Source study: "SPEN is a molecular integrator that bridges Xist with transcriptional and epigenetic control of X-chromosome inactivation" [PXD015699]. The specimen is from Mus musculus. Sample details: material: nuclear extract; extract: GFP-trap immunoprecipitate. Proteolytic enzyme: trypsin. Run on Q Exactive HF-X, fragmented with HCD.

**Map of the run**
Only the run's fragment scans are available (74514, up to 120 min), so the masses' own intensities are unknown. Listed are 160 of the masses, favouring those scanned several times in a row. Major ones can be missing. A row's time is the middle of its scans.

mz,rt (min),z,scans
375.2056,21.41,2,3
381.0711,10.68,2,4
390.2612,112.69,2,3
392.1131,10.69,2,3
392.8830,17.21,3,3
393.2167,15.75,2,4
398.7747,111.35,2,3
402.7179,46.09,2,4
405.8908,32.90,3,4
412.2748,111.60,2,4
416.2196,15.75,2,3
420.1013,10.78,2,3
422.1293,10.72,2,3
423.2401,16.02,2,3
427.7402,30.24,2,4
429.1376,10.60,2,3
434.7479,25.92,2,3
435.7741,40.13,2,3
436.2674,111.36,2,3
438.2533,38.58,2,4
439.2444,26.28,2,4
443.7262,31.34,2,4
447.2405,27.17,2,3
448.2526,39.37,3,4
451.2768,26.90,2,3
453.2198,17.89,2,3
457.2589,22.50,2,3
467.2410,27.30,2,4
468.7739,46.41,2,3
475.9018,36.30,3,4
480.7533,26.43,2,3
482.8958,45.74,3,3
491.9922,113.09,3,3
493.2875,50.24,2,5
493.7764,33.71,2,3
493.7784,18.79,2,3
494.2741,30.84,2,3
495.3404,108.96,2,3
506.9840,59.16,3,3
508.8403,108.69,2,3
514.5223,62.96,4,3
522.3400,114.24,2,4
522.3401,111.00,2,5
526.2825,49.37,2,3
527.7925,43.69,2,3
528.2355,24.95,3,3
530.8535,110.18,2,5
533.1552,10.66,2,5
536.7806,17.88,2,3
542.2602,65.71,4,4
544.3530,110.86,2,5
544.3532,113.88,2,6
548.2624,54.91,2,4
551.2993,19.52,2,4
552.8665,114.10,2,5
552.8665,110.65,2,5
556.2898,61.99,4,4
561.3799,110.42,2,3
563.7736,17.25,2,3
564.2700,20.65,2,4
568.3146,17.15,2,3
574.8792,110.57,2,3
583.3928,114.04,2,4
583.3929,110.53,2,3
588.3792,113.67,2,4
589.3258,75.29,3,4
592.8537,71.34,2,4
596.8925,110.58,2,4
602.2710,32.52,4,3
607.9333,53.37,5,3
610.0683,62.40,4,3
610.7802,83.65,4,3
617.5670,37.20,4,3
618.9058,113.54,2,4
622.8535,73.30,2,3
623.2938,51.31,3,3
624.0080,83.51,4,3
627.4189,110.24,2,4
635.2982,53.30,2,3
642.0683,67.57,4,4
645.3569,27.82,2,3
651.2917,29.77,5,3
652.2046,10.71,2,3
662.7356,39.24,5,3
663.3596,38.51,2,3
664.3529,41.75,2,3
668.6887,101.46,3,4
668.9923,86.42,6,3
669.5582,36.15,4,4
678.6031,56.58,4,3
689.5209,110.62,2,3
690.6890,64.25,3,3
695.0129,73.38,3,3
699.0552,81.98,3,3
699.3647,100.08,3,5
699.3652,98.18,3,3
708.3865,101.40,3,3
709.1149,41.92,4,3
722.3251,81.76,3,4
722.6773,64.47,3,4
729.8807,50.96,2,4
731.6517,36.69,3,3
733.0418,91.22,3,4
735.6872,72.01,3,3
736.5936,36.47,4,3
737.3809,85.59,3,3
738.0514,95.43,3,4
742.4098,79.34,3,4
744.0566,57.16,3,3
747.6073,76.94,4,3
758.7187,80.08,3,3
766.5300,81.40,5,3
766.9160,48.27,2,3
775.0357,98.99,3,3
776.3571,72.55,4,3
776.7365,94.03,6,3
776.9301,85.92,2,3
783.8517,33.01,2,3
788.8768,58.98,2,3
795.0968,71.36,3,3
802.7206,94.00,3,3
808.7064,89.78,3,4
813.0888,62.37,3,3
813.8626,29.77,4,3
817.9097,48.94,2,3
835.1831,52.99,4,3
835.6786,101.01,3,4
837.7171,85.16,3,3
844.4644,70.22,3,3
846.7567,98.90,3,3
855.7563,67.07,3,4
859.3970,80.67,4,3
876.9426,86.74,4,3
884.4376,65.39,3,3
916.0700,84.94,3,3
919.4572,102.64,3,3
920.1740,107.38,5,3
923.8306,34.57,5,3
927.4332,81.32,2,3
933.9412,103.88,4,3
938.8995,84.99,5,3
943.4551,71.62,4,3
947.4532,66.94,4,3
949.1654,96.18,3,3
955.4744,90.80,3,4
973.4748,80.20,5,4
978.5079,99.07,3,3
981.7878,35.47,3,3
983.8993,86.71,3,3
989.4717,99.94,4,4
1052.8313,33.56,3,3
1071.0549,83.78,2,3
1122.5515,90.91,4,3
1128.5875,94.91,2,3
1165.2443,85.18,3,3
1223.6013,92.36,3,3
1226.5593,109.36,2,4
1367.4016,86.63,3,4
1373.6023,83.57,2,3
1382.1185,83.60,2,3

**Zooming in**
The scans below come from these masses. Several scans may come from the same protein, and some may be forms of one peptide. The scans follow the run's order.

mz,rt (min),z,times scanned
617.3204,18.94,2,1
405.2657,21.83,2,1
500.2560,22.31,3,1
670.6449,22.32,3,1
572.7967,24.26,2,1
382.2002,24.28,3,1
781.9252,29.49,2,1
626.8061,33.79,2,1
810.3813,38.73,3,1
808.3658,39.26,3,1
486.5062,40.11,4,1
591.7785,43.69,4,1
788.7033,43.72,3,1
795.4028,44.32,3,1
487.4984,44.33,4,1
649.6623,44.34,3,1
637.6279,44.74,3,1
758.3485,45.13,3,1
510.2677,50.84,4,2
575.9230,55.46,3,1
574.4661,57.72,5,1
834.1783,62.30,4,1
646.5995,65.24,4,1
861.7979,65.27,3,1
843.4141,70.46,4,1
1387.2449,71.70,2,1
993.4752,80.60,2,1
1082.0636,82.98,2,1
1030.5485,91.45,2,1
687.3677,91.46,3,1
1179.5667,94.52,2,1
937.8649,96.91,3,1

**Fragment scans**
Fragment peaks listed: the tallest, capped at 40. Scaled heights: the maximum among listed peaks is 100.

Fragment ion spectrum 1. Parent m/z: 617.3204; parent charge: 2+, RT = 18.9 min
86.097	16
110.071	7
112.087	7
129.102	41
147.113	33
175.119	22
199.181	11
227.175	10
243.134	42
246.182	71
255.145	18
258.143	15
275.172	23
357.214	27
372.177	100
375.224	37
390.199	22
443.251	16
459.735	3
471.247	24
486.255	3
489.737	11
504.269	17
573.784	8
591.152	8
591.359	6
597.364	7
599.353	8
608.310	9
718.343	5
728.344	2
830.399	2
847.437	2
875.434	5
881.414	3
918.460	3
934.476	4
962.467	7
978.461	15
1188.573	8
Potential peptides: unknown

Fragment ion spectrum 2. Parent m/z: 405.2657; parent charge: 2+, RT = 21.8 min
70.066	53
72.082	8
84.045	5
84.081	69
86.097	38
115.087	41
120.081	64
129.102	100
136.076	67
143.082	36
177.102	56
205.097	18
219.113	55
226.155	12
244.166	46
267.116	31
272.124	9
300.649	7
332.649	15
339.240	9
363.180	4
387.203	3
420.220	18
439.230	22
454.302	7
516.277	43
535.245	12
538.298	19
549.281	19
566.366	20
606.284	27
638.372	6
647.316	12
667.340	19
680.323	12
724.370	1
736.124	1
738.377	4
Potential peptides:
1. KPILNPK (75%)
Protein: Cation channel sperm-associated targeting subunit tau (C2cd6, A0A5F8MPU3), if the peptide is right
Annotation: [(70.066, "Imm-P"), (84.081, "Imm-K-NH3"), (86.097, "Imm-L/I"), (129.102, "y1-H2O"), (226.155, "b2"), (244.166, "y2"), (339.240, "b3"), (566.366, "b5")]

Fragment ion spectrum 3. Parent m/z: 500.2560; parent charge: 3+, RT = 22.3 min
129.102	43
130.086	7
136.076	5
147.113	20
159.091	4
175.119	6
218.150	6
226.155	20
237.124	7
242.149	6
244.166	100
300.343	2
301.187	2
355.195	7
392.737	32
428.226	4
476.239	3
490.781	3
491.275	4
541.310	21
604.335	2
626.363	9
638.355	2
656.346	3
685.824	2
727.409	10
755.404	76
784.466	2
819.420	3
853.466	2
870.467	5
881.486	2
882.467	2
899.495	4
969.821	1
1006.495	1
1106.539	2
Potential peptides:
1. KTYTWNTKEEAK (90%)
Protein: Pre-mRNA-processing factor 40 homolog A (Prpf40a, Q9R1C7)
Annotation: [(129.102, "y1-H2O"), (130.086, "y1-NH3"), (136.076, "Imm-Y"), (147.113, "y1"), (159.091, "Imm-W"), (218.150, "y2"), (476.239, "y4"), (604.335, "y5"), (685.824, "y11++"), (819.420, "y7"), (1006.495, "b8-NH3"), (1106.539, "y9")]

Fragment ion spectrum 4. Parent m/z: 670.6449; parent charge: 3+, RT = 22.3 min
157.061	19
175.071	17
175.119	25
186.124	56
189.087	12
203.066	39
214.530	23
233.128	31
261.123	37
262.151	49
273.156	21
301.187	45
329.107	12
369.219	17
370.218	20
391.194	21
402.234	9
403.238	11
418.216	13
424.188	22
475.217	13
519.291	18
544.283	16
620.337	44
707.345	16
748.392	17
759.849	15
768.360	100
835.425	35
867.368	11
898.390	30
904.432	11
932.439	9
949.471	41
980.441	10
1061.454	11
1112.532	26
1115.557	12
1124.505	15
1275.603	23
Potential peptides:
1. SDSGKPYYYNSQTKESR (99%)
Protein: Pre-mRNA-processing factor 40 homolog A (Prpf40a, Q9R1C7)
Annotation: [(175.071, "a2"), (175.119, "y1"), (186.124, "internal GK"), (203.066, "b2"), (233.128, "internal PY-CO"), (261.123, "internal PY"), (262.151, "y2"), (273.156, "internal SGK"), (329.107, "b4-H2O"), (391.194, "y3"), (418.216, "y7++"), (424.188, "internal PYY"), (475.217, "b5"), (519.291, "y4"), (620.337, "y5"), (748.392, "y6"), (759.849, "y12-NH3++"), (768.360, "y12++"), (835.425, "y7"), (898.390, "b8"), (904.432, "y15++"), (932.439, "y8-NH3"), (949.471, "y8"), (1061.454, "b9"), (1112.532, "y9"), (1275.603, "y10")]

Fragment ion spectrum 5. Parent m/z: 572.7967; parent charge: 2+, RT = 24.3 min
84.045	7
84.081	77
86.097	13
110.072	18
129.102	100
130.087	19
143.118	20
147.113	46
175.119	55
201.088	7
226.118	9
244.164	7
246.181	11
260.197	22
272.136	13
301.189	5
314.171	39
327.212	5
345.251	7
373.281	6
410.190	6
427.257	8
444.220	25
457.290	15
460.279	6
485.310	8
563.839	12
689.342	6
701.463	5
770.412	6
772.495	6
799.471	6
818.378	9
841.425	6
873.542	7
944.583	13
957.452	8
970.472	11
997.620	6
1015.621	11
Potential peptides:
1. AVREQWAER (95%)
Protein: Apoptotic chromatin condensation inducer in the nucleus (Acin1, Q9JIX8)
Annotation: [(84.045, "Imm-E-H2O"), (143.118, "a2"), (175.119, "y1"), (272.136, "y4-H2O++"), (327.212, "b3"), (689.342, "y5"), (818.378, "y6"), (841.425, "b7"), (957.452, "y7-NH3"), (970.472, "b8")]
Likely co-fragmented peptide: KAATALKDVVK, charge 2, m/z 572.36; its peaks: y1 147.113, y2 246.181, y3 345.251, y4 460.279, y7 772.495, b8 799.471, y8 873.542

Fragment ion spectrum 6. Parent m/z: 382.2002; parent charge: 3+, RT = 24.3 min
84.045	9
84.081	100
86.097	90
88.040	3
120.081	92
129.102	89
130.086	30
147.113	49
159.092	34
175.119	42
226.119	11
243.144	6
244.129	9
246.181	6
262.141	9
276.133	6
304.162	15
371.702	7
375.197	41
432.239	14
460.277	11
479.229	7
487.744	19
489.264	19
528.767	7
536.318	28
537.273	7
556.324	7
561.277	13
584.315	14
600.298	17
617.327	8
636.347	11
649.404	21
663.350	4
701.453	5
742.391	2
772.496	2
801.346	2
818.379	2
Potential peptides:
1. AVREQWAER (99%)
Protein: Apoptotic chromatin condensation inducer in the nucleus (Acin1, Q9JIX8)
Annotation: [(84.045, "Imm-E-H2O"), (159.092, "Imm-W"), (175.119, "y1"), (304.162, "y2"), (375.197, "y3"), (479.229, "y7-NH3++"), (487.744, "y7++"), (528.767, "y8-NH3++"), (537.273, "y8++"), (561.277, "y4"), (584.315, "b5"), (801.346, "y6-NH3"), (818.379, "y6")]

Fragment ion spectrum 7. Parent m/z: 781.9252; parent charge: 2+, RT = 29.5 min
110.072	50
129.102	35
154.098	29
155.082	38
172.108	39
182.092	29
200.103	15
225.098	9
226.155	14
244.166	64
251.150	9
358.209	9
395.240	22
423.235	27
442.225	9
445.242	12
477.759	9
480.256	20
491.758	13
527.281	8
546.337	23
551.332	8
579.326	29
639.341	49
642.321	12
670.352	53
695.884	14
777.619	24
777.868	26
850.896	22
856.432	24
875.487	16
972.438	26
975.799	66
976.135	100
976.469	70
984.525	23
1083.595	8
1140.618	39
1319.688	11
Potential peptides:
1. TALHGVKWPQSNPK (99%)
Protein: Apoptotic chromatin condensation inducer in the nucleus (Acin1, Q9JIX8)
Annotation: [(110.072, "Imm-H"), (129.102, "y1-H2O"), (155.082, "b2-H2O"), (226.155, "y2-H2O"), (244.166, "y2"), (251.150, "internal LH"), (358.209, "y3"), (395.240, "a4"), (423.235, "b4"), (445.242, "y4"), (480.256, "b5"), (551.332, "a6"), (579.326, "b6"), (639.341, "y11++"), (670.352, "y6"), (695.884, "y12++"), (856.432, "y7"), (875.487, "b8-H2O"), (984.525, "y8"), (1083.595, "y9"), (1140.618, "y10"), (1319.688, "b12")]

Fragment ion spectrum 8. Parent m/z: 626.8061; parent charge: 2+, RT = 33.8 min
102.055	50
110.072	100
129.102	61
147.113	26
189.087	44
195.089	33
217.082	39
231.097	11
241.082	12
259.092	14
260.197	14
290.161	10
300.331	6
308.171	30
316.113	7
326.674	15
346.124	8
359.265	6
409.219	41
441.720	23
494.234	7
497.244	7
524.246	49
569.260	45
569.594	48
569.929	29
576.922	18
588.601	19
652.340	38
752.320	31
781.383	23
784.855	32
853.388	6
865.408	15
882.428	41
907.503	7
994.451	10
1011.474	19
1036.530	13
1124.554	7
Potential peptides:
1. SEEEQQYVIK (99%)
Protein: E3 SUMO-protein ligase ZNF451 (Znf451, Q8C0P7)
Annotation: [(102.055, "Imm-E"), (129.102, "y1-H2O"), (147.113, "y1"), (189.087, "a2"), (217.082, "b2"), (260.197, "y2"), (346.124, "b3"), (359.265, "y3"), (1036.530, "y8")]
Likely co-fragmented peptide: LGHGEEELETEKDFSR, charge 3, m/z 625.96; its peaks: b3 308.171, y3 409.219, b5 494.234, y4 524.246, y5 652.340, b7 752.320, y6 781.383, b8 865.408, y7 882.428, b9 994.451, y8 1011.474, y9 1124.554

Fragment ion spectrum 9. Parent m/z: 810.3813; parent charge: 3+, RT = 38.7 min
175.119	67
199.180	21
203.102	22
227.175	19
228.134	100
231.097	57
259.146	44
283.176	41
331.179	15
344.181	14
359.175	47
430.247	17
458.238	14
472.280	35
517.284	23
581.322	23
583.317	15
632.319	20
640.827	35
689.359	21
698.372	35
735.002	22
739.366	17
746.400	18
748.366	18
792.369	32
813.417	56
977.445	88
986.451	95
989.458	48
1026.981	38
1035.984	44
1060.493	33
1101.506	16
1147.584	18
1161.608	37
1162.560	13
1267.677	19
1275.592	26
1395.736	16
Potential peptides:
1. GGLMVSEMESQPPSRGPGDGERR (90%)
Protein: Pre-mRNA-processing factor 40 homolog A (Prpf40a, Q9R1C7)
Annotation: [(175.119, "y1"), (228.134, "b3"), (259.146, "y4++"), (331.179, "a4"), (359.175, "b4"), (430.247, "a5"), (458.238, "b5"), (517.284, "y4"), (640.827, "y12++"), (739.366, "y14-H2O++"), (748.366, "y14++"), (977.445, "y18-H2O++"), (986.451, "y18++"), (1026.981, "y19-H2O++"), (1035.984, "y19++"), (1101.506, "y20++")]

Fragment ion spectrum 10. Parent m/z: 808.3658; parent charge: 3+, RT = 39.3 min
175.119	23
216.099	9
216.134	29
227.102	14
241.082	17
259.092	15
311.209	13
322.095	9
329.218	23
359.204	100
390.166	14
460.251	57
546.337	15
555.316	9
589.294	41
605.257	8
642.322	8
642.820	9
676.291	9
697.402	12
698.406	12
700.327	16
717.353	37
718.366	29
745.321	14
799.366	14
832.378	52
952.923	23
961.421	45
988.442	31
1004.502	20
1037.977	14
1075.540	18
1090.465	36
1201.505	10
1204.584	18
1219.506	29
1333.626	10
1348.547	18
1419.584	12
Potential peptides:
1. SKLPEYSQAAEEEEDQETPSR (99%)
Protein: a variant or close relative of Apoptotic chromatin condensation inducer in the nucleus (Acin1, Q9JIX8)
Annotation: [(175.119, "y1"), (216.099, "internal SQ"), (216.134, "b2"), (227.102, "internal PE"), (241.082, "internal EE-H2O"), (259.092, "internal EE"), (311.209, "b3-H2O"), (329.218, "b3"), (359.204, "y3"), (390.166, "internal PEY"), (460.251, "y4"), (555.316, "b5"), (589.294, "y5"), (605.257, "internal PEYSQ"), (676.291, "internal PEYSQA"), (700.327, "y6-NH3"), (717.353, "y6"), (832.378, "y7"), (961.421, "y8"), (1004.502, "b9"), (1075.540, "b10"), (1090.465, "y9"), (1201.505, "y10-H2O"), (1204.584, "b11"), (1219.506, "y10"), (1333.626, "b12"), (1348.547, "y11"), (1419.584, "y12")]

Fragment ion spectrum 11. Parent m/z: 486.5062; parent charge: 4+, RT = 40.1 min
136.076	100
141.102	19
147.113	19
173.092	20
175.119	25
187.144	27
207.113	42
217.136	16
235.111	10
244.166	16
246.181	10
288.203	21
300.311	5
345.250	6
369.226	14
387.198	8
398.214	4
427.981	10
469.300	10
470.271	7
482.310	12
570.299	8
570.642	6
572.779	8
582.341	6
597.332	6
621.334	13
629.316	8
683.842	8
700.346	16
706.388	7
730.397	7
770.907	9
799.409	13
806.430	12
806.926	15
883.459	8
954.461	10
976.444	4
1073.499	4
Potential peptides:
1. YAPAEGNRYDGIYKVVK (90%)
Protein: E3 ubiquitin-protein ligase UHRF1 (Uhrf1, Q8VDF2)
Annotation: [(136.076, "Imm-Y"), (147.113, "y1"), (207.113, "a2"), (235.111, "b2"), (246.181, "y2"), (345.250, "y3"), (427.981, "y15++++"), (570.299, "y15+++"), (706.388, "y12++"), (770.907, "y13++"), (806.430, "y14++"), (806.926, "y14++ M+1")]

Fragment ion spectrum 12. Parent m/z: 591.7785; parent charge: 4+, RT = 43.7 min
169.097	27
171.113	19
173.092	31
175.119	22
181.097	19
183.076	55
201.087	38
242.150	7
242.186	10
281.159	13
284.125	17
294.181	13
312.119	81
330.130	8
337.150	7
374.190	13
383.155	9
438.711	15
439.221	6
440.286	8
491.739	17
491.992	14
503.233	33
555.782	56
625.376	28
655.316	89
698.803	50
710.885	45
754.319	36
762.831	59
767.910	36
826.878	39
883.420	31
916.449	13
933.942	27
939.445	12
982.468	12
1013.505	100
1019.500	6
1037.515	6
Potential peptides:
1. EAEAPTLKQFEDEEGEERTR (99%)
Protein: Apoptotic chromatin condensation inducer in the nucleus (Acin1, Q9JIX8)
Annotation: [(169.097, "internal AP"), (173.092, "a2"), (175.119, "y1"), (183.076, "b2-H2O"), (201.087, "b2"), (242.186, "internal LK"), (281.159, "y4++"), (312.119, "b3-H2O"), (330.130, "b3"), (374.190, "y6++"), (383.155, "b4-H2O"), (438.711, "y7++"), (440.286, "internal PTLK"), (503.233, "y8++"), (655.316, "y16+++"), (698.803, "y11++"), (754.319, "y12-NH3++"), (762.831, "y12++"), (826.878, "y13++"), (883.420, "y14++"), (933.942, "y15++"), (982.468, "y16++")]

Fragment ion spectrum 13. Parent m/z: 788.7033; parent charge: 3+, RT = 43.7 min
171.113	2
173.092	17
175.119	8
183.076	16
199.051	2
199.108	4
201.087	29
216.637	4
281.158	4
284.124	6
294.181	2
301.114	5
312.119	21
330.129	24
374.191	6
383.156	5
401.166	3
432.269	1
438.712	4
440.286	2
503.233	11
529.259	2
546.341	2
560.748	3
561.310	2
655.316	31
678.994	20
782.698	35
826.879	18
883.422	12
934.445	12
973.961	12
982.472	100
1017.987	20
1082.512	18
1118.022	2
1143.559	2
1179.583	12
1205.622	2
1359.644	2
The same neutral mass as scan 12, at another charge and at about the same time. Shared peaks include that scan's y1, y4++, y6++, y7++, y8++, y13++, y14++ and y16++.
Potential peptides:
1. EAEAPTLKQFEDEEGEERTR (99%)
Protein: Apoptotic chromatin condensation inducer in the nucleus (Acin1, Q9JIX8)
Annotation: [(171.113, "internal PT-CO"), (173.092, "a2"), (175.119, "y1"), (183.076, "b2-H2O"), (199.108, "internal PT"), (201.087, "b2"), (216.637, "y3++"), (281.158, "y4++"), (312.119, "b3-H2O"), (330.129, "b3"), (374.191, "y6++"), (383.156, "b4-H2O"), (401.166, "b4"), (432.269, "y3"), (438.712, "y7++"), (440.286, "internal PTLK"), (503.233, "y8++"), (560.748, "y9++"), (561.310, "y4"), (678.994, "y17+++"), (782.698, "parent-H2O+++"), (826.879, "y13++"), (883.422, "y14++"), (973.961, "y16-NH3++"), (982.472, "y16++"), (1017.987, "y17++"), (1082.512, "y18++"), (1118.022, "y19++"), (1359.644, "b12")]

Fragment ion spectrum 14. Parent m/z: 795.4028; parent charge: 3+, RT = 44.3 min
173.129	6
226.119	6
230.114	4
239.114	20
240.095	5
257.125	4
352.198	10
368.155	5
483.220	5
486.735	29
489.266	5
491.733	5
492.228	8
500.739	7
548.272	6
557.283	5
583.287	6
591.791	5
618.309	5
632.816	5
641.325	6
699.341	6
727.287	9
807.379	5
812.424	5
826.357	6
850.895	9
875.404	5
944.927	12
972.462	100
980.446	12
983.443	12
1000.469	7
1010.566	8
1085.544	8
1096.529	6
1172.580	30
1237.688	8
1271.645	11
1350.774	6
Potential peptides:
1. QQQEKETQIVSLPQEENEVK (90%)
Protein: Apoptotic chromatin condensation inducer in the nucleus (Acin1, Q9JIX8)
Annotation: [(226.119, "internal PQ"), (230.114, "internal TQ"), (239.114, "b2-H2O"), (240.095, "b2-NH3"), (257.125, "b2"), (368.155, "b3-NH3"), (486.735, "y8++"), (489.266, "y4"), (491.733, "b8-H2O++"), (492.228, "b8-NH3++"), (500.739, "b8++"), (548.272, "b9-H2O++"), (557.283, "b9++"), (618.309, "y5"), (641.325, "b11-H2O++"), (727.287, "internal PQEENE"), (875.404, "y7"), (972.462, "y8"), (983.443, "b8-NH3"), (1000.469, "b8"), (1085.544, "y9"), (1096.529, "b9-NH3"), (1172.580, "y10"), (1271.645, "y11")]

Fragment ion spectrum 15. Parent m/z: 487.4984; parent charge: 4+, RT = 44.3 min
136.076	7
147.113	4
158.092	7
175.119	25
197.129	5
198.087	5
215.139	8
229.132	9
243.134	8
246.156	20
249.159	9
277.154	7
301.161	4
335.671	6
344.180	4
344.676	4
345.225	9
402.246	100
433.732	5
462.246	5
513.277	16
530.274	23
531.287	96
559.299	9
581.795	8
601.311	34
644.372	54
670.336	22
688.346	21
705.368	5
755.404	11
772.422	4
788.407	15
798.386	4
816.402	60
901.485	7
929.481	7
Potential peptides:
1. YLLRRDDTEPEPWTR (90%)
Protein: E3 ubiquitin-protein ligase UHRF1 (Uhrf1, Q8VDF2)
Annotation: [(136.076, "Imm-Y"), (158.092, "y1-NH3"), (175.119, "y1"), (249.159, "a2"), (277.154, "b2"), (335.671, "y5-H2O++"), (344.676, "y5++"), (462.246, "y3"), (559.299, "y4"), (581.795, "b9++"), (670.336, "y5-H2O"), (688.346, "y5")]
Likely co-fragmented peptide: MRLEASQLEGVAR, charge 3, m/z 487.26; its peaks: y2 246.156, y3 345.225, y4 402.246, b4 530.274, y5 531.287, b5 601.311, y6 644.372, b7 816.402, b8 929.481

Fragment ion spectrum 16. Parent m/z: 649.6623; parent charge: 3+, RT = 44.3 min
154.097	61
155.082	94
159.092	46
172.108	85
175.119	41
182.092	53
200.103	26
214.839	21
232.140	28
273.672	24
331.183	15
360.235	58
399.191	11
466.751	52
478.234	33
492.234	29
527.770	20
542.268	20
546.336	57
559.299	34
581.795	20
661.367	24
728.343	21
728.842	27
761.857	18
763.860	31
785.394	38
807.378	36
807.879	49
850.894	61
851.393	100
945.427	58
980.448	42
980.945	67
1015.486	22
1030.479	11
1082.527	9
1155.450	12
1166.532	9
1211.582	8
The same neutral mass as scan 15, in a different charge state and at about the same time. Shared peaks include that scan's b9++, y1 and y4.
Potential peptides:
1. YLLRRDDTEPEPWTR (90%)
Protein: E3 ubiquitin-protein ligase UHRF1 (Uhrf1, Q8VDF2)
Annotation: [(159.092, "Imm-W"), (175.119, "y1"), (273.672, "b4++"), (466.751, "b7++"), (542.268, "y4-NH3"), (546.336, "b4"), (559.299, "y4"), (581.795, "b9++"), (785.394, "y6"), (1015.486, "y8")]

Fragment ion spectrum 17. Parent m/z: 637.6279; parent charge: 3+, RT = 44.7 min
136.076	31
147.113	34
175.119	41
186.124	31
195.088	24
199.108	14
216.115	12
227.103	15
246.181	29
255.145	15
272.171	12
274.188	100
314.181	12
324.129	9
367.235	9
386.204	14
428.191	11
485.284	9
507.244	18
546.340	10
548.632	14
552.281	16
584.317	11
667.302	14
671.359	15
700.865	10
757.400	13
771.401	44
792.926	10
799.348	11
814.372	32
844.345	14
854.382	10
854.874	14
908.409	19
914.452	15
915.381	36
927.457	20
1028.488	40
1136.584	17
Potential peptides:
1. GKQMEDGHTLFDYDVR (99%)
Protein: E3 ubiquitin-protein ligase UHRF1 (Uhrf1, Q8VDF2)
Annotation: [(136.076, "Imm-Y"), (175.119, "y1"), (186.124, "b2"), (195.088, "internal GH"), (274.188, "y2"), (314.181, "b3"), (428.191, "b4-NH3"), (552.281, "y4"), (667.302, "y5"), (799.348, "y13++"), (814.372, "y6"), (854.382, "y14-H2O++"), (854.874, "y14-NH3++"), (927.457, "y7"), (1028.488, "y8")]

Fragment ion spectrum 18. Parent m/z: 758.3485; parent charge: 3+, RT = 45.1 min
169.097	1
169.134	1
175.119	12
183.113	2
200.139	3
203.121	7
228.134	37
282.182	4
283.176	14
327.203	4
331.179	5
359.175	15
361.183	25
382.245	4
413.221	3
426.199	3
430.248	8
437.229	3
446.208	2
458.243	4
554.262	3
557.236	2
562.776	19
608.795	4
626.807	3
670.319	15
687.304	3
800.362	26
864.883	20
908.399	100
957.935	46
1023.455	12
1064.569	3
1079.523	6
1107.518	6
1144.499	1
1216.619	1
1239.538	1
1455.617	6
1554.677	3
Relative to scan 9, the neutral mass is about 156.10 Da lighter. Shared peaks include scan 9's b3, b4, b5 and y1. Shifted by that mass, divided by the ion's charge: scan 9's y4 to 361.183 (y3 here), y12++ to 562.776 (y11++ here), y14++ to 670.319 (y13++ here), y18++ to 908.399 (y17++ here), y19++ to 957.935 (y18++ here).
Potential peptides:
1. GGLMVSEMESQPPSRGPGDGER (99%)
Protein: Pre-mRNA-processing factor 40 homolog A (Prpf40a, Q9R1C7)
Annotation: [(175.119, "y1"), (200.139, "a3"), (228.134, "b3"), (331.179, "a4"), (359.175, "b4"), (361.183, "y3"), (430.248, "a5"), (458.243, "b5"), (554.262, "y11-NH3++"), (562.776, "y11++"), (626.807, "y12++"), (670.319, "y13++"), (687.304, "y7"), (800.362, "y15++"), (864.883, "y16++"), (908.399, "y17++"), (957.935, "y18++"), (1023.455, "y19++"), (1107.518, "y11-NH3")]

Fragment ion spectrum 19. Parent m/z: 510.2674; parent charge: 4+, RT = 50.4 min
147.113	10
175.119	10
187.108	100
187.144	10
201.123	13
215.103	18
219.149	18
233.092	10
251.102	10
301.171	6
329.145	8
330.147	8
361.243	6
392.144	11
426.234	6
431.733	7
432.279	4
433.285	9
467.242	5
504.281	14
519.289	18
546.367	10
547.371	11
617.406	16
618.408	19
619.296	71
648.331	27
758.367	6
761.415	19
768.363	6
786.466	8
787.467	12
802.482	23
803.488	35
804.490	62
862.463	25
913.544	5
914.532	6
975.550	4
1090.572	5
Potential peptides:
1. FVKEPAFEDITLESERK (99%)
Protein: Pre-mRNA-processing factor 40 homolog A (Prpf40a, Q9R1C7)
Annotation: [(147.113, "y1"), (219.149, "a2"), (301.171, "b5++"), (392.144, "internal FED"), (426.234, "internal KEPA"), (431.733, "y7++"), (504.281, "b4"), (519.289, "y4"), (648.331, "y5"), (761.415, "y6"), (862.463, "y7"), (975.550, "y8"), (1090.572, "y9")]

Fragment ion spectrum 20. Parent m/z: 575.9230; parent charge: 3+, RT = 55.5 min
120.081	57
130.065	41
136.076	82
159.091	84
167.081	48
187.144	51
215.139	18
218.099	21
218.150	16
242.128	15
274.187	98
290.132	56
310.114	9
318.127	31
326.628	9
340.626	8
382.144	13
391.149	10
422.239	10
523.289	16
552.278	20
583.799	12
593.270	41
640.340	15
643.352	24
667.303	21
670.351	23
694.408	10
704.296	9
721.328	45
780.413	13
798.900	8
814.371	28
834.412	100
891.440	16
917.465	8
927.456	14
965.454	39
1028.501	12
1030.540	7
Against scan 17, the neutral mass is about 185.11 Da lighter. The peaks in common include that scan's y2, y4, y5, y6, y7 and y8.
Potential peptides:
1. QMEDGHTLFDYDVR (90%)
Protein: E3 ubiquitin-protein ligase UHRF1 (Uhrf1, Q8VDF2)
Annotation: [(120.081, "Imm-F"), (136.076, "Imm-Y"), (274.187, "y2"), (310.114, "internal DGH"), (340.626, "b6-H2O++"), (391.149, "b7-H2O++"), (552.278, "y4"), (667.303, "y5"), (814.371, "y6"), (927.456, "y7"), (1028.501, "y8")]
Likely co-fragmented peptide: WMLQSMAER, charge 2, m/z 576.27; its peaks: b2 318.127, y5 593.270, y6 721.328, y7 834.412, y8 965.454

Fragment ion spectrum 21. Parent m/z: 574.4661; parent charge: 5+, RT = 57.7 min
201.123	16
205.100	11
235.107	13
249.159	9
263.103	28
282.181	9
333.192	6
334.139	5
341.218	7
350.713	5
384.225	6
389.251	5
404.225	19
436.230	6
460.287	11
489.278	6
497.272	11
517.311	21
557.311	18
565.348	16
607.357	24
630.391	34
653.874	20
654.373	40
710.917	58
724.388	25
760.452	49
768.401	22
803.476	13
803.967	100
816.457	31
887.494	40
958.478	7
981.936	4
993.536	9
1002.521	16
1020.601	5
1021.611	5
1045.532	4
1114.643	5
Potential peptides:
1. TSEDDIMYHVKYDDYPEHGVDIVK (60%)
Protein: E3 ubiquitin-protein ligase UHRF1 (Uhrf1, Q8VDF2), if the peptide is right
Annotation: [(384.225, "y7++"), (497.272, "y9++"), (630.391, "y6"), (993.536, "y9")]
Likely co-fragmented peptide: FDAGELITQR, charge 2, m/z 575.30; its peaks: b2 263.103, b3 334.139, y3 404.225, y4 517.311, y7 816.457, y8 887.494, y9 1002.521

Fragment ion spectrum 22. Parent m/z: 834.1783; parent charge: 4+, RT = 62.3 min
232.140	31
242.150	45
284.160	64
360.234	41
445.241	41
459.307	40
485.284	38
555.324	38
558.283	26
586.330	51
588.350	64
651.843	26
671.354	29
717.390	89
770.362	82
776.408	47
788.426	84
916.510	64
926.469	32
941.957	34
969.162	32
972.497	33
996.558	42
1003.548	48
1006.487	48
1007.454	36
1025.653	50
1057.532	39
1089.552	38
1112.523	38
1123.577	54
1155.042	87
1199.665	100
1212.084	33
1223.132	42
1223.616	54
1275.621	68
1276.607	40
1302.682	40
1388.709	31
Potential peptides:
1. STLQQLLKLPQEEGDHQIADAETAEEVKGR (90%)
Protein: Condensin complex subunit 1 (Ncapd2, Q8K2Z4)
Annotation: [(232.140, "y2"), (242.150, "internal LQ"), (284.160, "b3-H2O"), (360.234, "y3"), (445.241, "y8++"), (459.307, "y4"), (558.283, "b5"), (588.350, "y5"), (717.390, "y6"), (770.362, "y21+++"), (788.426, "y7"), (1025.653, "b9"), (1089.552, "y10"), (1155.042, "y21++"), (1223.132, "b22++"), (1275.621, "y12"), (1388.709, "y13")]

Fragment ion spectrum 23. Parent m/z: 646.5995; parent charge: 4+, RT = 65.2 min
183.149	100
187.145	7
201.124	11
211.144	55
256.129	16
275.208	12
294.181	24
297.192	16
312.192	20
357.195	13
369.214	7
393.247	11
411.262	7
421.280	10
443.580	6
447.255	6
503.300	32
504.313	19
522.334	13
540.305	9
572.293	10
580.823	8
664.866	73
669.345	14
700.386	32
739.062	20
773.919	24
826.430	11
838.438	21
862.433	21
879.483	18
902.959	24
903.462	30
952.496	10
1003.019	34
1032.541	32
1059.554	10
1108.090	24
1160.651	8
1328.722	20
Potential peptides:
1. SAPLPLTVEEFAPAKGITEEPMKK (99%)
Protein: Apoptotic chromatin condensation inducer in the nucleus (Acin1, Q9JIX8)
Annotation: [(183.149, "internal PL-CO"), (201.124, "internal TV"), (211.144, "internal PL"), (256.129, "b3"), (275.208, "y2"), (294.181, "internal PLT-H2O"), (297.192, "internal PAK"), (312.192, "internal PLT"), (357.195, "internal PMK"), (369.214, "b4"), (411.262, "internal PLTV"), (421.280, "internal PLPL"), (443.580, "y12+++"), (503.300, "y4"), (540.305, "internal PLTVE"), (580.823, "y10++"), (664.866, "y12++"), (669.345, "internal PLTVEE"), (700.386, "y13++"), (739.062, "y20+++"), (773.919, "y14++"), (838.438, "y15++"), (862.433, "y7"), (902.959, "y16++"), (903.462, "y16++ M+1"), (952.496, "y17++"), (1003.019, "y18++"), (1032.541, "y9"), (1059.554, "y19++"), (1108.090, "y20++"), (1328.722, "y12")]

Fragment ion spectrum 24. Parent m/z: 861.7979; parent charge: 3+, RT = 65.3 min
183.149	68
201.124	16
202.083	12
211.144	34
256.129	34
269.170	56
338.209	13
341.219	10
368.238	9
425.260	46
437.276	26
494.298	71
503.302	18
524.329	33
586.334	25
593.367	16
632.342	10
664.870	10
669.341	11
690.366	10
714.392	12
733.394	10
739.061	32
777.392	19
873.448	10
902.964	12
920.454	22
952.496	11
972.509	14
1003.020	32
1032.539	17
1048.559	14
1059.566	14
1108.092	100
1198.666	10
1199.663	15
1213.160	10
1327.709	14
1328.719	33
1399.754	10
The same neutral mass as scan 23, in a different charge state and at about the same time. The peaks in common include that scan's y9, y12, y12++, y16++, y17++, y18++, y19++ and y20++.
Potential peptides:
1. SAPLPLTVEEFAPAKGITEEPMKK (99%)
Protein: Apoptotic chromatin condensation inducer in the nucleus (Acin1, Q9JIX8)
Annotation: [(256.129, "b3"), (503.302, "y4"), (632.342, "y5"), (664.870, "y12++"), (902.964, "y16++"), (952.496, "y17++"), (1003.020, "y18++"), (1032.539, "y9"), (1059.566, "y19++"), (1108.092, "y20++"), (1213.160, "y22++"), (1328.719, "y12"), (1399.754, "y13")]

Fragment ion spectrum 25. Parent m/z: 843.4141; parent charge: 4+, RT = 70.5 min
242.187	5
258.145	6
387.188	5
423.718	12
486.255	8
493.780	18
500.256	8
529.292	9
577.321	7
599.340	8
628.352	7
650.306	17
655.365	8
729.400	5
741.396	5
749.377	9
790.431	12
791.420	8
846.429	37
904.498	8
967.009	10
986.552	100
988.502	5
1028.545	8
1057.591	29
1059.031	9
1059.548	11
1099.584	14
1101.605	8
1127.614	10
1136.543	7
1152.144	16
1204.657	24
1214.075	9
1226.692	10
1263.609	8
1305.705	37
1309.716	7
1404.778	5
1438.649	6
Potential peptides:
1. GM(+15.99)ACVGRTTECTIVPANHFGPIPGVPVGTMWR (60%)
Protein: E3 ubiquitin-protein ligase UHRF1 (Uhrf1, Q8VDF2), if the peptide is right
Annotation: [(258.145, "internal VGT"), (423.718, "y7++"), (650.306, "y5"), (655.365, "y12++"), (749.377, "y6"), (846.429, "y7"), (967.009, "y18++"), (1099.584, "y10"), (1136.543, "b22++"), (1309.716, "y12"), (1438.649, "b14")]

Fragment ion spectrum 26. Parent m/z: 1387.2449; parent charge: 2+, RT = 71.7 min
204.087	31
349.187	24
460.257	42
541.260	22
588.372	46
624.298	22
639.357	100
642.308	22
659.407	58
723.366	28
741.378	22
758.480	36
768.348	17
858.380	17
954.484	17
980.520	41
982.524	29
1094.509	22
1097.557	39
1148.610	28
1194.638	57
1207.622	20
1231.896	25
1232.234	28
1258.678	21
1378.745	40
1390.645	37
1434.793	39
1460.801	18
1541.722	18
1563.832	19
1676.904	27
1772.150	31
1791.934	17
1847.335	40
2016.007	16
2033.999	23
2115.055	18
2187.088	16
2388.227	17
Potential peptides:
1. WAKPKELEDLEGYQNTIVAGGLITK (90%)
Protein: Pre-mRNA-processing factor 40 homolog A (Prpf40a, Q9R1C7)
Annotation: [(588.372, "y6"), (659.407, "y7"), (758.480, "y8"), (982.524, "b8"), (1097.557, "b9"), (1194.638, "y22++"), (1258.678, "y23++"), (1378.745, "parent-NH3++"), (1434.793, "y14"), (1563.832, "y15"), (1676.904, "y16"), (1791.934, "y17"), (2016.007, "b17"), (2115.055, "b18"), (2388.227, "y22")]

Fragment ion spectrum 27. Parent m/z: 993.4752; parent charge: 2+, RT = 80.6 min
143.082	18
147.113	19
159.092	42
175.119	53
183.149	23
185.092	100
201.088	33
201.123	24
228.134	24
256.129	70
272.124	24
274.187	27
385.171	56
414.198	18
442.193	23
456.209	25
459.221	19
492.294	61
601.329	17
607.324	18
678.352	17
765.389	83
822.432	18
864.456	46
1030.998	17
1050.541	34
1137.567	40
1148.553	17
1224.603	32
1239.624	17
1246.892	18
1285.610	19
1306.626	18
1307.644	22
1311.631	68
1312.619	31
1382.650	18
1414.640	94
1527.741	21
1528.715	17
Potential peptides:
1. LSGSNLCSSSWVSADGFLR (99%)
Protein: Pre-mRNA-processing factor 40 homolog A (Prpf40a, Q9R1C7)
Annotation: [(159.092, "Imm-W"), (175.119, "y1"), (201.123, "b2"), (228.134, "internal NL"), (442.193, "b5-NH3"), (459.221, "b5"), (492.294, "y4"), (607.324, "y5"), (678.352, "y6"), (765.389, "y7"), (864.456, "y8"), (1050.541, "y9"), (1137.567, "y10"), (1224.603, "y11"), (1311.631, "y12"), (1414.640, "y13"), (1527.741, "y14")]

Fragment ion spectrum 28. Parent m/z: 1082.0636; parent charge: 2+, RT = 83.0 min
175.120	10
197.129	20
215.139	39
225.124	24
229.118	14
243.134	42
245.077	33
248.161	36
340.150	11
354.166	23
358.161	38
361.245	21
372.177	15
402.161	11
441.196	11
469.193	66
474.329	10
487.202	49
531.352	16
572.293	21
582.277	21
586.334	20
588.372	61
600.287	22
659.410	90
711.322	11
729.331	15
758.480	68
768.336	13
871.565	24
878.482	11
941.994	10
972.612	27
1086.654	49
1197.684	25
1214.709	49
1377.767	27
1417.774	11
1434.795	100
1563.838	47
Against scan 26, this peptide measures about 610.36 Da lighter. The peaks in common include that scan's y6, y7, y8, y14 and y15. Shifted by that mass: scan 26's b9 to 487.202 (b4 here).
Potential peptides:
1. ELEDLEGYQNTIVAGGLITK (99%)
Protein: Pre-mRNA-processing factor 40 homolog A (Prpf40a, Q9R1C7)
Annotation: [(215.139, "a2"), (225.124, "b2-H2O"), (229.118, "internal DL"), (243.134, "b2"), (245.077, "internal ED"), (248.161, "y2"), (340.150, "internal LED-H2O"), (354.166, "b3-H2O"), (358.161, "internal LED"), (361.245, "y3"), (372.177, "b3"), (469.193, "b4-H2O"), (474.329, "y4"), (487.202, "b4"), (531.352, "y5"), (572.293, "a5"), (582.277, "b5-H2O"), (588.372, "y6"), (600.287, "b5"), (659.410, "y7"), (711.322, "b6-H2O"), (729.331, "b6"), (758.480, "y8"), (768.336, "b7-H2O"), (871.565, "y9"), (972.612, "y10"), (1086.654, "y11"), (1197.684, "y12-NH3"), (1214.709, "y12"), (1377.767, "y13"), (1417.774, "y14-NH3"), (1434.795, "y14"), (1563.838, "y15")]

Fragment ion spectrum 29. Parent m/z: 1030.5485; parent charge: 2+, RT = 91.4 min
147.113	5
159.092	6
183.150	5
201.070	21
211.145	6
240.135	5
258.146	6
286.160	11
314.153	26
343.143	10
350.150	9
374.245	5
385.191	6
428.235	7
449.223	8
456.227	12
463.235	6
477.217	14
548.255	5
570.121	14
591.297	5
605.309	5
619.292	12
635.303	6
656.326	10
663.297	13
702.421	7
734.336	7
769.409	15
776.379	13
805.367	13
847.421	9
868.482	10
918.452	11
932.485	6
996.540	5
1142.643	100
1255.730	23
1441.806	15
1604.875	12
Potential peptides:
1. AAPCIYWLPLTESQIVQK (99%)
Protein: Apoptotic chromatin condensation inducer in the nucleus (Acin1, Q9JIX8)
Annotation: [(147.113, "y1"), (159.092, "Imm-W"), (183.150, "internal LP-CO"), (201.070, "internal PC"), (211.145, "internal LP"), (240.135, "b3"), (258.146, "y2-NH3"), (314.153, "internal PCI"), (343.143, "b4"), (350.150, "internal YW"), (374.245, "y3"), (385.191, "internal APCI"), (428.235, "a5"), (456.227, "b5"), (463.235, "internal IYW"), (477.217, "internal PCIY"), (591.297, "a6"), (619.292, "b6"), (656.326, "internal PLTESQ"), (663.297, "internal PCIYW"), (702.421, "y6"), (776.379, "internal PCIYWL"), (805.367, "b7"), (918.452, "b8"), (1142.643, "y10"), (1255.730, "y11"), (1441.806, "y12"), (1604.875, "y13")]

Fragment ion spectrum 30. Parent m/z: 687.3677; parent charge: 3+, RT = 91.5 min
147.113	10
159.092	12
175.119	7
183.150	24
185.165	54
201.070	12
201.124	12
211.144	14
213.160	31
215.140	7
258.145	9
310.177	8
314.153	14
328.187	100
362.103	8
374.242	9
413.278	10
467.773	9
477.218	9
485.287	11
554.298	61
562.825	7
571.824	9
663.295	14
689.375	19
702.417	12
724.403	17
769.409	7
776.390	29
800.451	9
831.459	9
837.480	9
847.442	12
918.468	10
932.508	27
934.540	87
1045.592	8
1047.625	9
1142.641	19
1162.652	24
The same neutral mass as scan 29, in a different charge state and at about the same time. Recurring here: that scan's y1, y3, y6 and y10.
Potential peptides:
1. AAPCIYWLPLTESQIVQK (90%)
Protein: Apoptotic chromatin condensation inducer in the nucleus (Acin1, Q9JIX8)
Annotation: [(147.113, "y1"), (159.092, "Imm-W"), (258.145, "y2-NH3"), (374.242, "y3"), (562.825, "y10-H2O++"), (571.824, "y10++"), (702.417, "y6"), (831.459, "y7"), (932.508, "y8"), (1045.592, "y9"), (1142.641, "y10")]
Likely co-fragmented peptide: LVDLPLGLPFYK, charge 2, m/z 687.90; its peaks: b2 213.160, y2 310.177, b3 328.187, y4 554.298, y6 724.403, y8 934.540, y9 1047.625, y10 1162.652

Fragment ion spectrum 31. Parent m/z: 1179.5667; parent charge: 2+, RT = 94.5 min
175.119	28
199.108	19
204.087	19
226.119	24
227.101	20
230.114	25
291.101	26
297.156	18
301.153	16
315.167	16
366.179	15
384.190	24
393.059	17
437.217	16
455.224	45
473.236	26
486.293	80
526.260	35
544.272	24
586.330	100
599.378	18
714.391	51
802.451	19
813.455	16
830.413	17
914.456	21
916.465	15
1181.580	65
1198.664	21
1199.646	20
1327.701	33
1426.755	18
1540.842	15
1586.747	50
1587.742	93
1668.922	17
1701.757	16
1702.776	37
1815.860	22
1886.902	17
Potential peptides:
1. SAAATAALDPEEEWDAMLPELK (90%)
Protein: Condensin complex subunit 1 (Ncapd2, Q8K2Z4)
Annotation: [(230.114, "b3"), (301.153, "b4"), (315.167, "internal AAAT"), (384.190, "b5-H2O"), (455.224, "b6-H2O"), (473.236, "b6"), (486.293, "y4"), (526.260, "b7-H2O"), (544.272, "b7"), (599.378, "y5"), (1586.747, "y13"), (1587.742, "y13 M+1"), (1701.757, "y14")]

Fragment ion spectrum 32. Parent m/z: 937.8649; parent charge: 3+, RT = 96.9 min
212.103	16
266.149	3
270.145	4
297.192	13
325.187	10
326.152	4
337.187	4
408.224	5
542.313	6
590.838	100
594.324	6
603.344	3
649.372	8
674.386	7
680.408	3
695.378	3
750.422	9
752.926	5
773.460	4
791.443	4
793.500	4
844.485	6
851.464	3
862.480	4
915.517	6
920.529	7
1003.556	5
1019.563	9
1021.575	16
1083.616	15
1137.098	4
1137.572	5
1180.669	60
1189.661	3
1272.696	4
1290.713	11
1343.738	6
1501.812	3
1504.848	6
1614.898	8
Potential peptides:
1. AVTPPM(+15.99)PLLTPATPGGLPPAAAVAAAAATAK picked at isotope +1 (90%)
Protein: Poly(U)-binding-splicing factor PUF60 (Puf60, Q3UEB3)
Annotation: [(212.103, "internal PGG"), (266.149, "internal PPA"), (270.145, "internal TPA"), (325.187, "internal PGGL"), (337.187, "internal PPAA"), (408.224, "internal PPAAA"), (542.313, "y13++"), (590.838, "y14++"), (603.344, "y7"), (674.386, "y8"), (752.926, "y18++"), (773.460, "y9"), (844.485, "y10"), (915.517, "y11"), (1019.563, "b10-H2O"), (1083.616, "y13"), (1180.669, "y14"), (1504.848, "y18")]

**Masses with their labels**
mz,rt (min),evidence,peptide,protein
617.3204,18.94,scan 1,not assigned,-
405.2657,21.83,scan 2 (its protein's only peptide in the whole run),KPILNPK (uncertain),"C2cd6, if the peptide is right (rests on one peptide)"
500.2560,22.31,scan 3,KTYTWNTKEEAK,Prpf40a
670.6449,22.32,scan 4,SDSGKPYYYNSQTKESR,Prpf40a
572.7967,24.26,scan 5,AVREQWAER,Acin1
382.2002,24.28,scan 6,AVREQWAER,Acin1
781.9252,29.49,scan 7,TALHGVKWPQSNPK,Acin1
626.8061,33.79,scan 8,SEEEQQYVIK,Znf451
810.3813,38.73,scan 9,GGLMVSEMESQPPSRGPGDGERR,Prpf40a
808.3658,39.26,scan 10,SKLPEYSQAAEEEEDQETPSR,a variant or close relative of Acin1
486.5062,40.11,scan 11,YAPAEGNRYDGIYKVVK,Uhrf1
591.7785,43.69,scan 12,EAEAPTLKQFEDEEGEERTR,Acin1
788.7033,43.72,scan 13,EAEAPTLKQFEDEEGEERTR,Acin1
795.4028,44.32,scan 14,QQQEKETQIVSLPQEENEVK,Acin1
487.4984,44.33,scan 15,YLLRRDDTEPEPWTR,Uhrf1
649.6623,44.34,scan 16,YLLRRDDTEPEPWTR,Uhrf1
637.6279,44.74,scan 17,GKQMEDGHTLFDYDVR,Uhrf1
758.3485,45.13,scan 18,GGLMVSEMESQPPSRGPGDGER,Prpf40a
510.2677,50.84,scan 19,FVKEPAFEDITLESERK,Prpf40a
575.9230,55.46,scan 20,QMEDGHTLFDYDVR,Uhrf1
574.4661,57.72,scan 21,TSEDDIMYHVKYDDYPEHGVDIVK (uncertain),"Uhrf1, if the peptide is right"
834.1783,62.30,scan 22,STLQQLLKLPQEEGDHQIADAETAEEVKGR,Ncapd2
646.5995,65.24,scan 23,SAPLPLTVEEFAPAKGITEEPMKK,Acin1
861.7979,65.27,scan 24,SAPLPLTVEEFAPAKGITEEPMKK,Acin1
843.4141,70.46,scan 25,GM(+15.99)ACVGRTTECTIVPANHFGPIPGVPVGTMWR (uncertain),"Uhrf1, if the peptide is right"
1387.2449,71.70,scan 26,WAKPKELEDLEGYQNTIVAGGLITK,Prpf40a
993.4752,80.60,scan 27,LSGSNLCSSSWVSADGFLR,Prpf40a
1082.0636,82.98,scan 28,ELEDLEGYQNTIVAGGLITK,Prpf40a
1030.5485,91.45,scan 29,AAPCIYWLPLTESQIVQK,Acin1
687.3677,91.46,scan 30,AAPCIYWLPLTESQIVQK,Acin1
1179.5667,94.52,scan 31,SAAATAALDPEEEWDAMLPELK,Ncapd2
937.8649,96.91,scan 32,AVTPPM(+15.99)PLLTPATPGGLPPAAAVAAAAATAK picked at isotope +1,Puf60

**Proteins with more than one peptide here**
- Scans 3, 4, 9, 18, 19, 26, 27 and 28: 8 peptides of Pre-mRNA-processing factor 40 homolog A (Prpf40a, Q9R1C7). These scans cover residues 10-51, 192-233, 382-393 and 770-786 of its 953 residues.
- Scans 5, 6, 7, 10, 12, 13, 14, 23, 24, 29 and 30: 7 peptides of Apoptotic chromatin condensation inducer in the nucleus (Acin1, Q9JIX8) or of its close relatives.
- Scans 11, 15, 16, 17 and 20: 4 peptides of E3 ubiquitin-protein ligase UHRF1 (Uhrf1, Q8VDF2). These scans cover residues 49-64, 551-567 and 582-596 of its 782 residues. Scans 21 and 25 may belong here too.
- Scans 22 and 31: 2 peptides of Condensin complex subunit 1 (Ncapd2, Q8K2Z4). These scans cover residues 466-517 of its 1392 residues.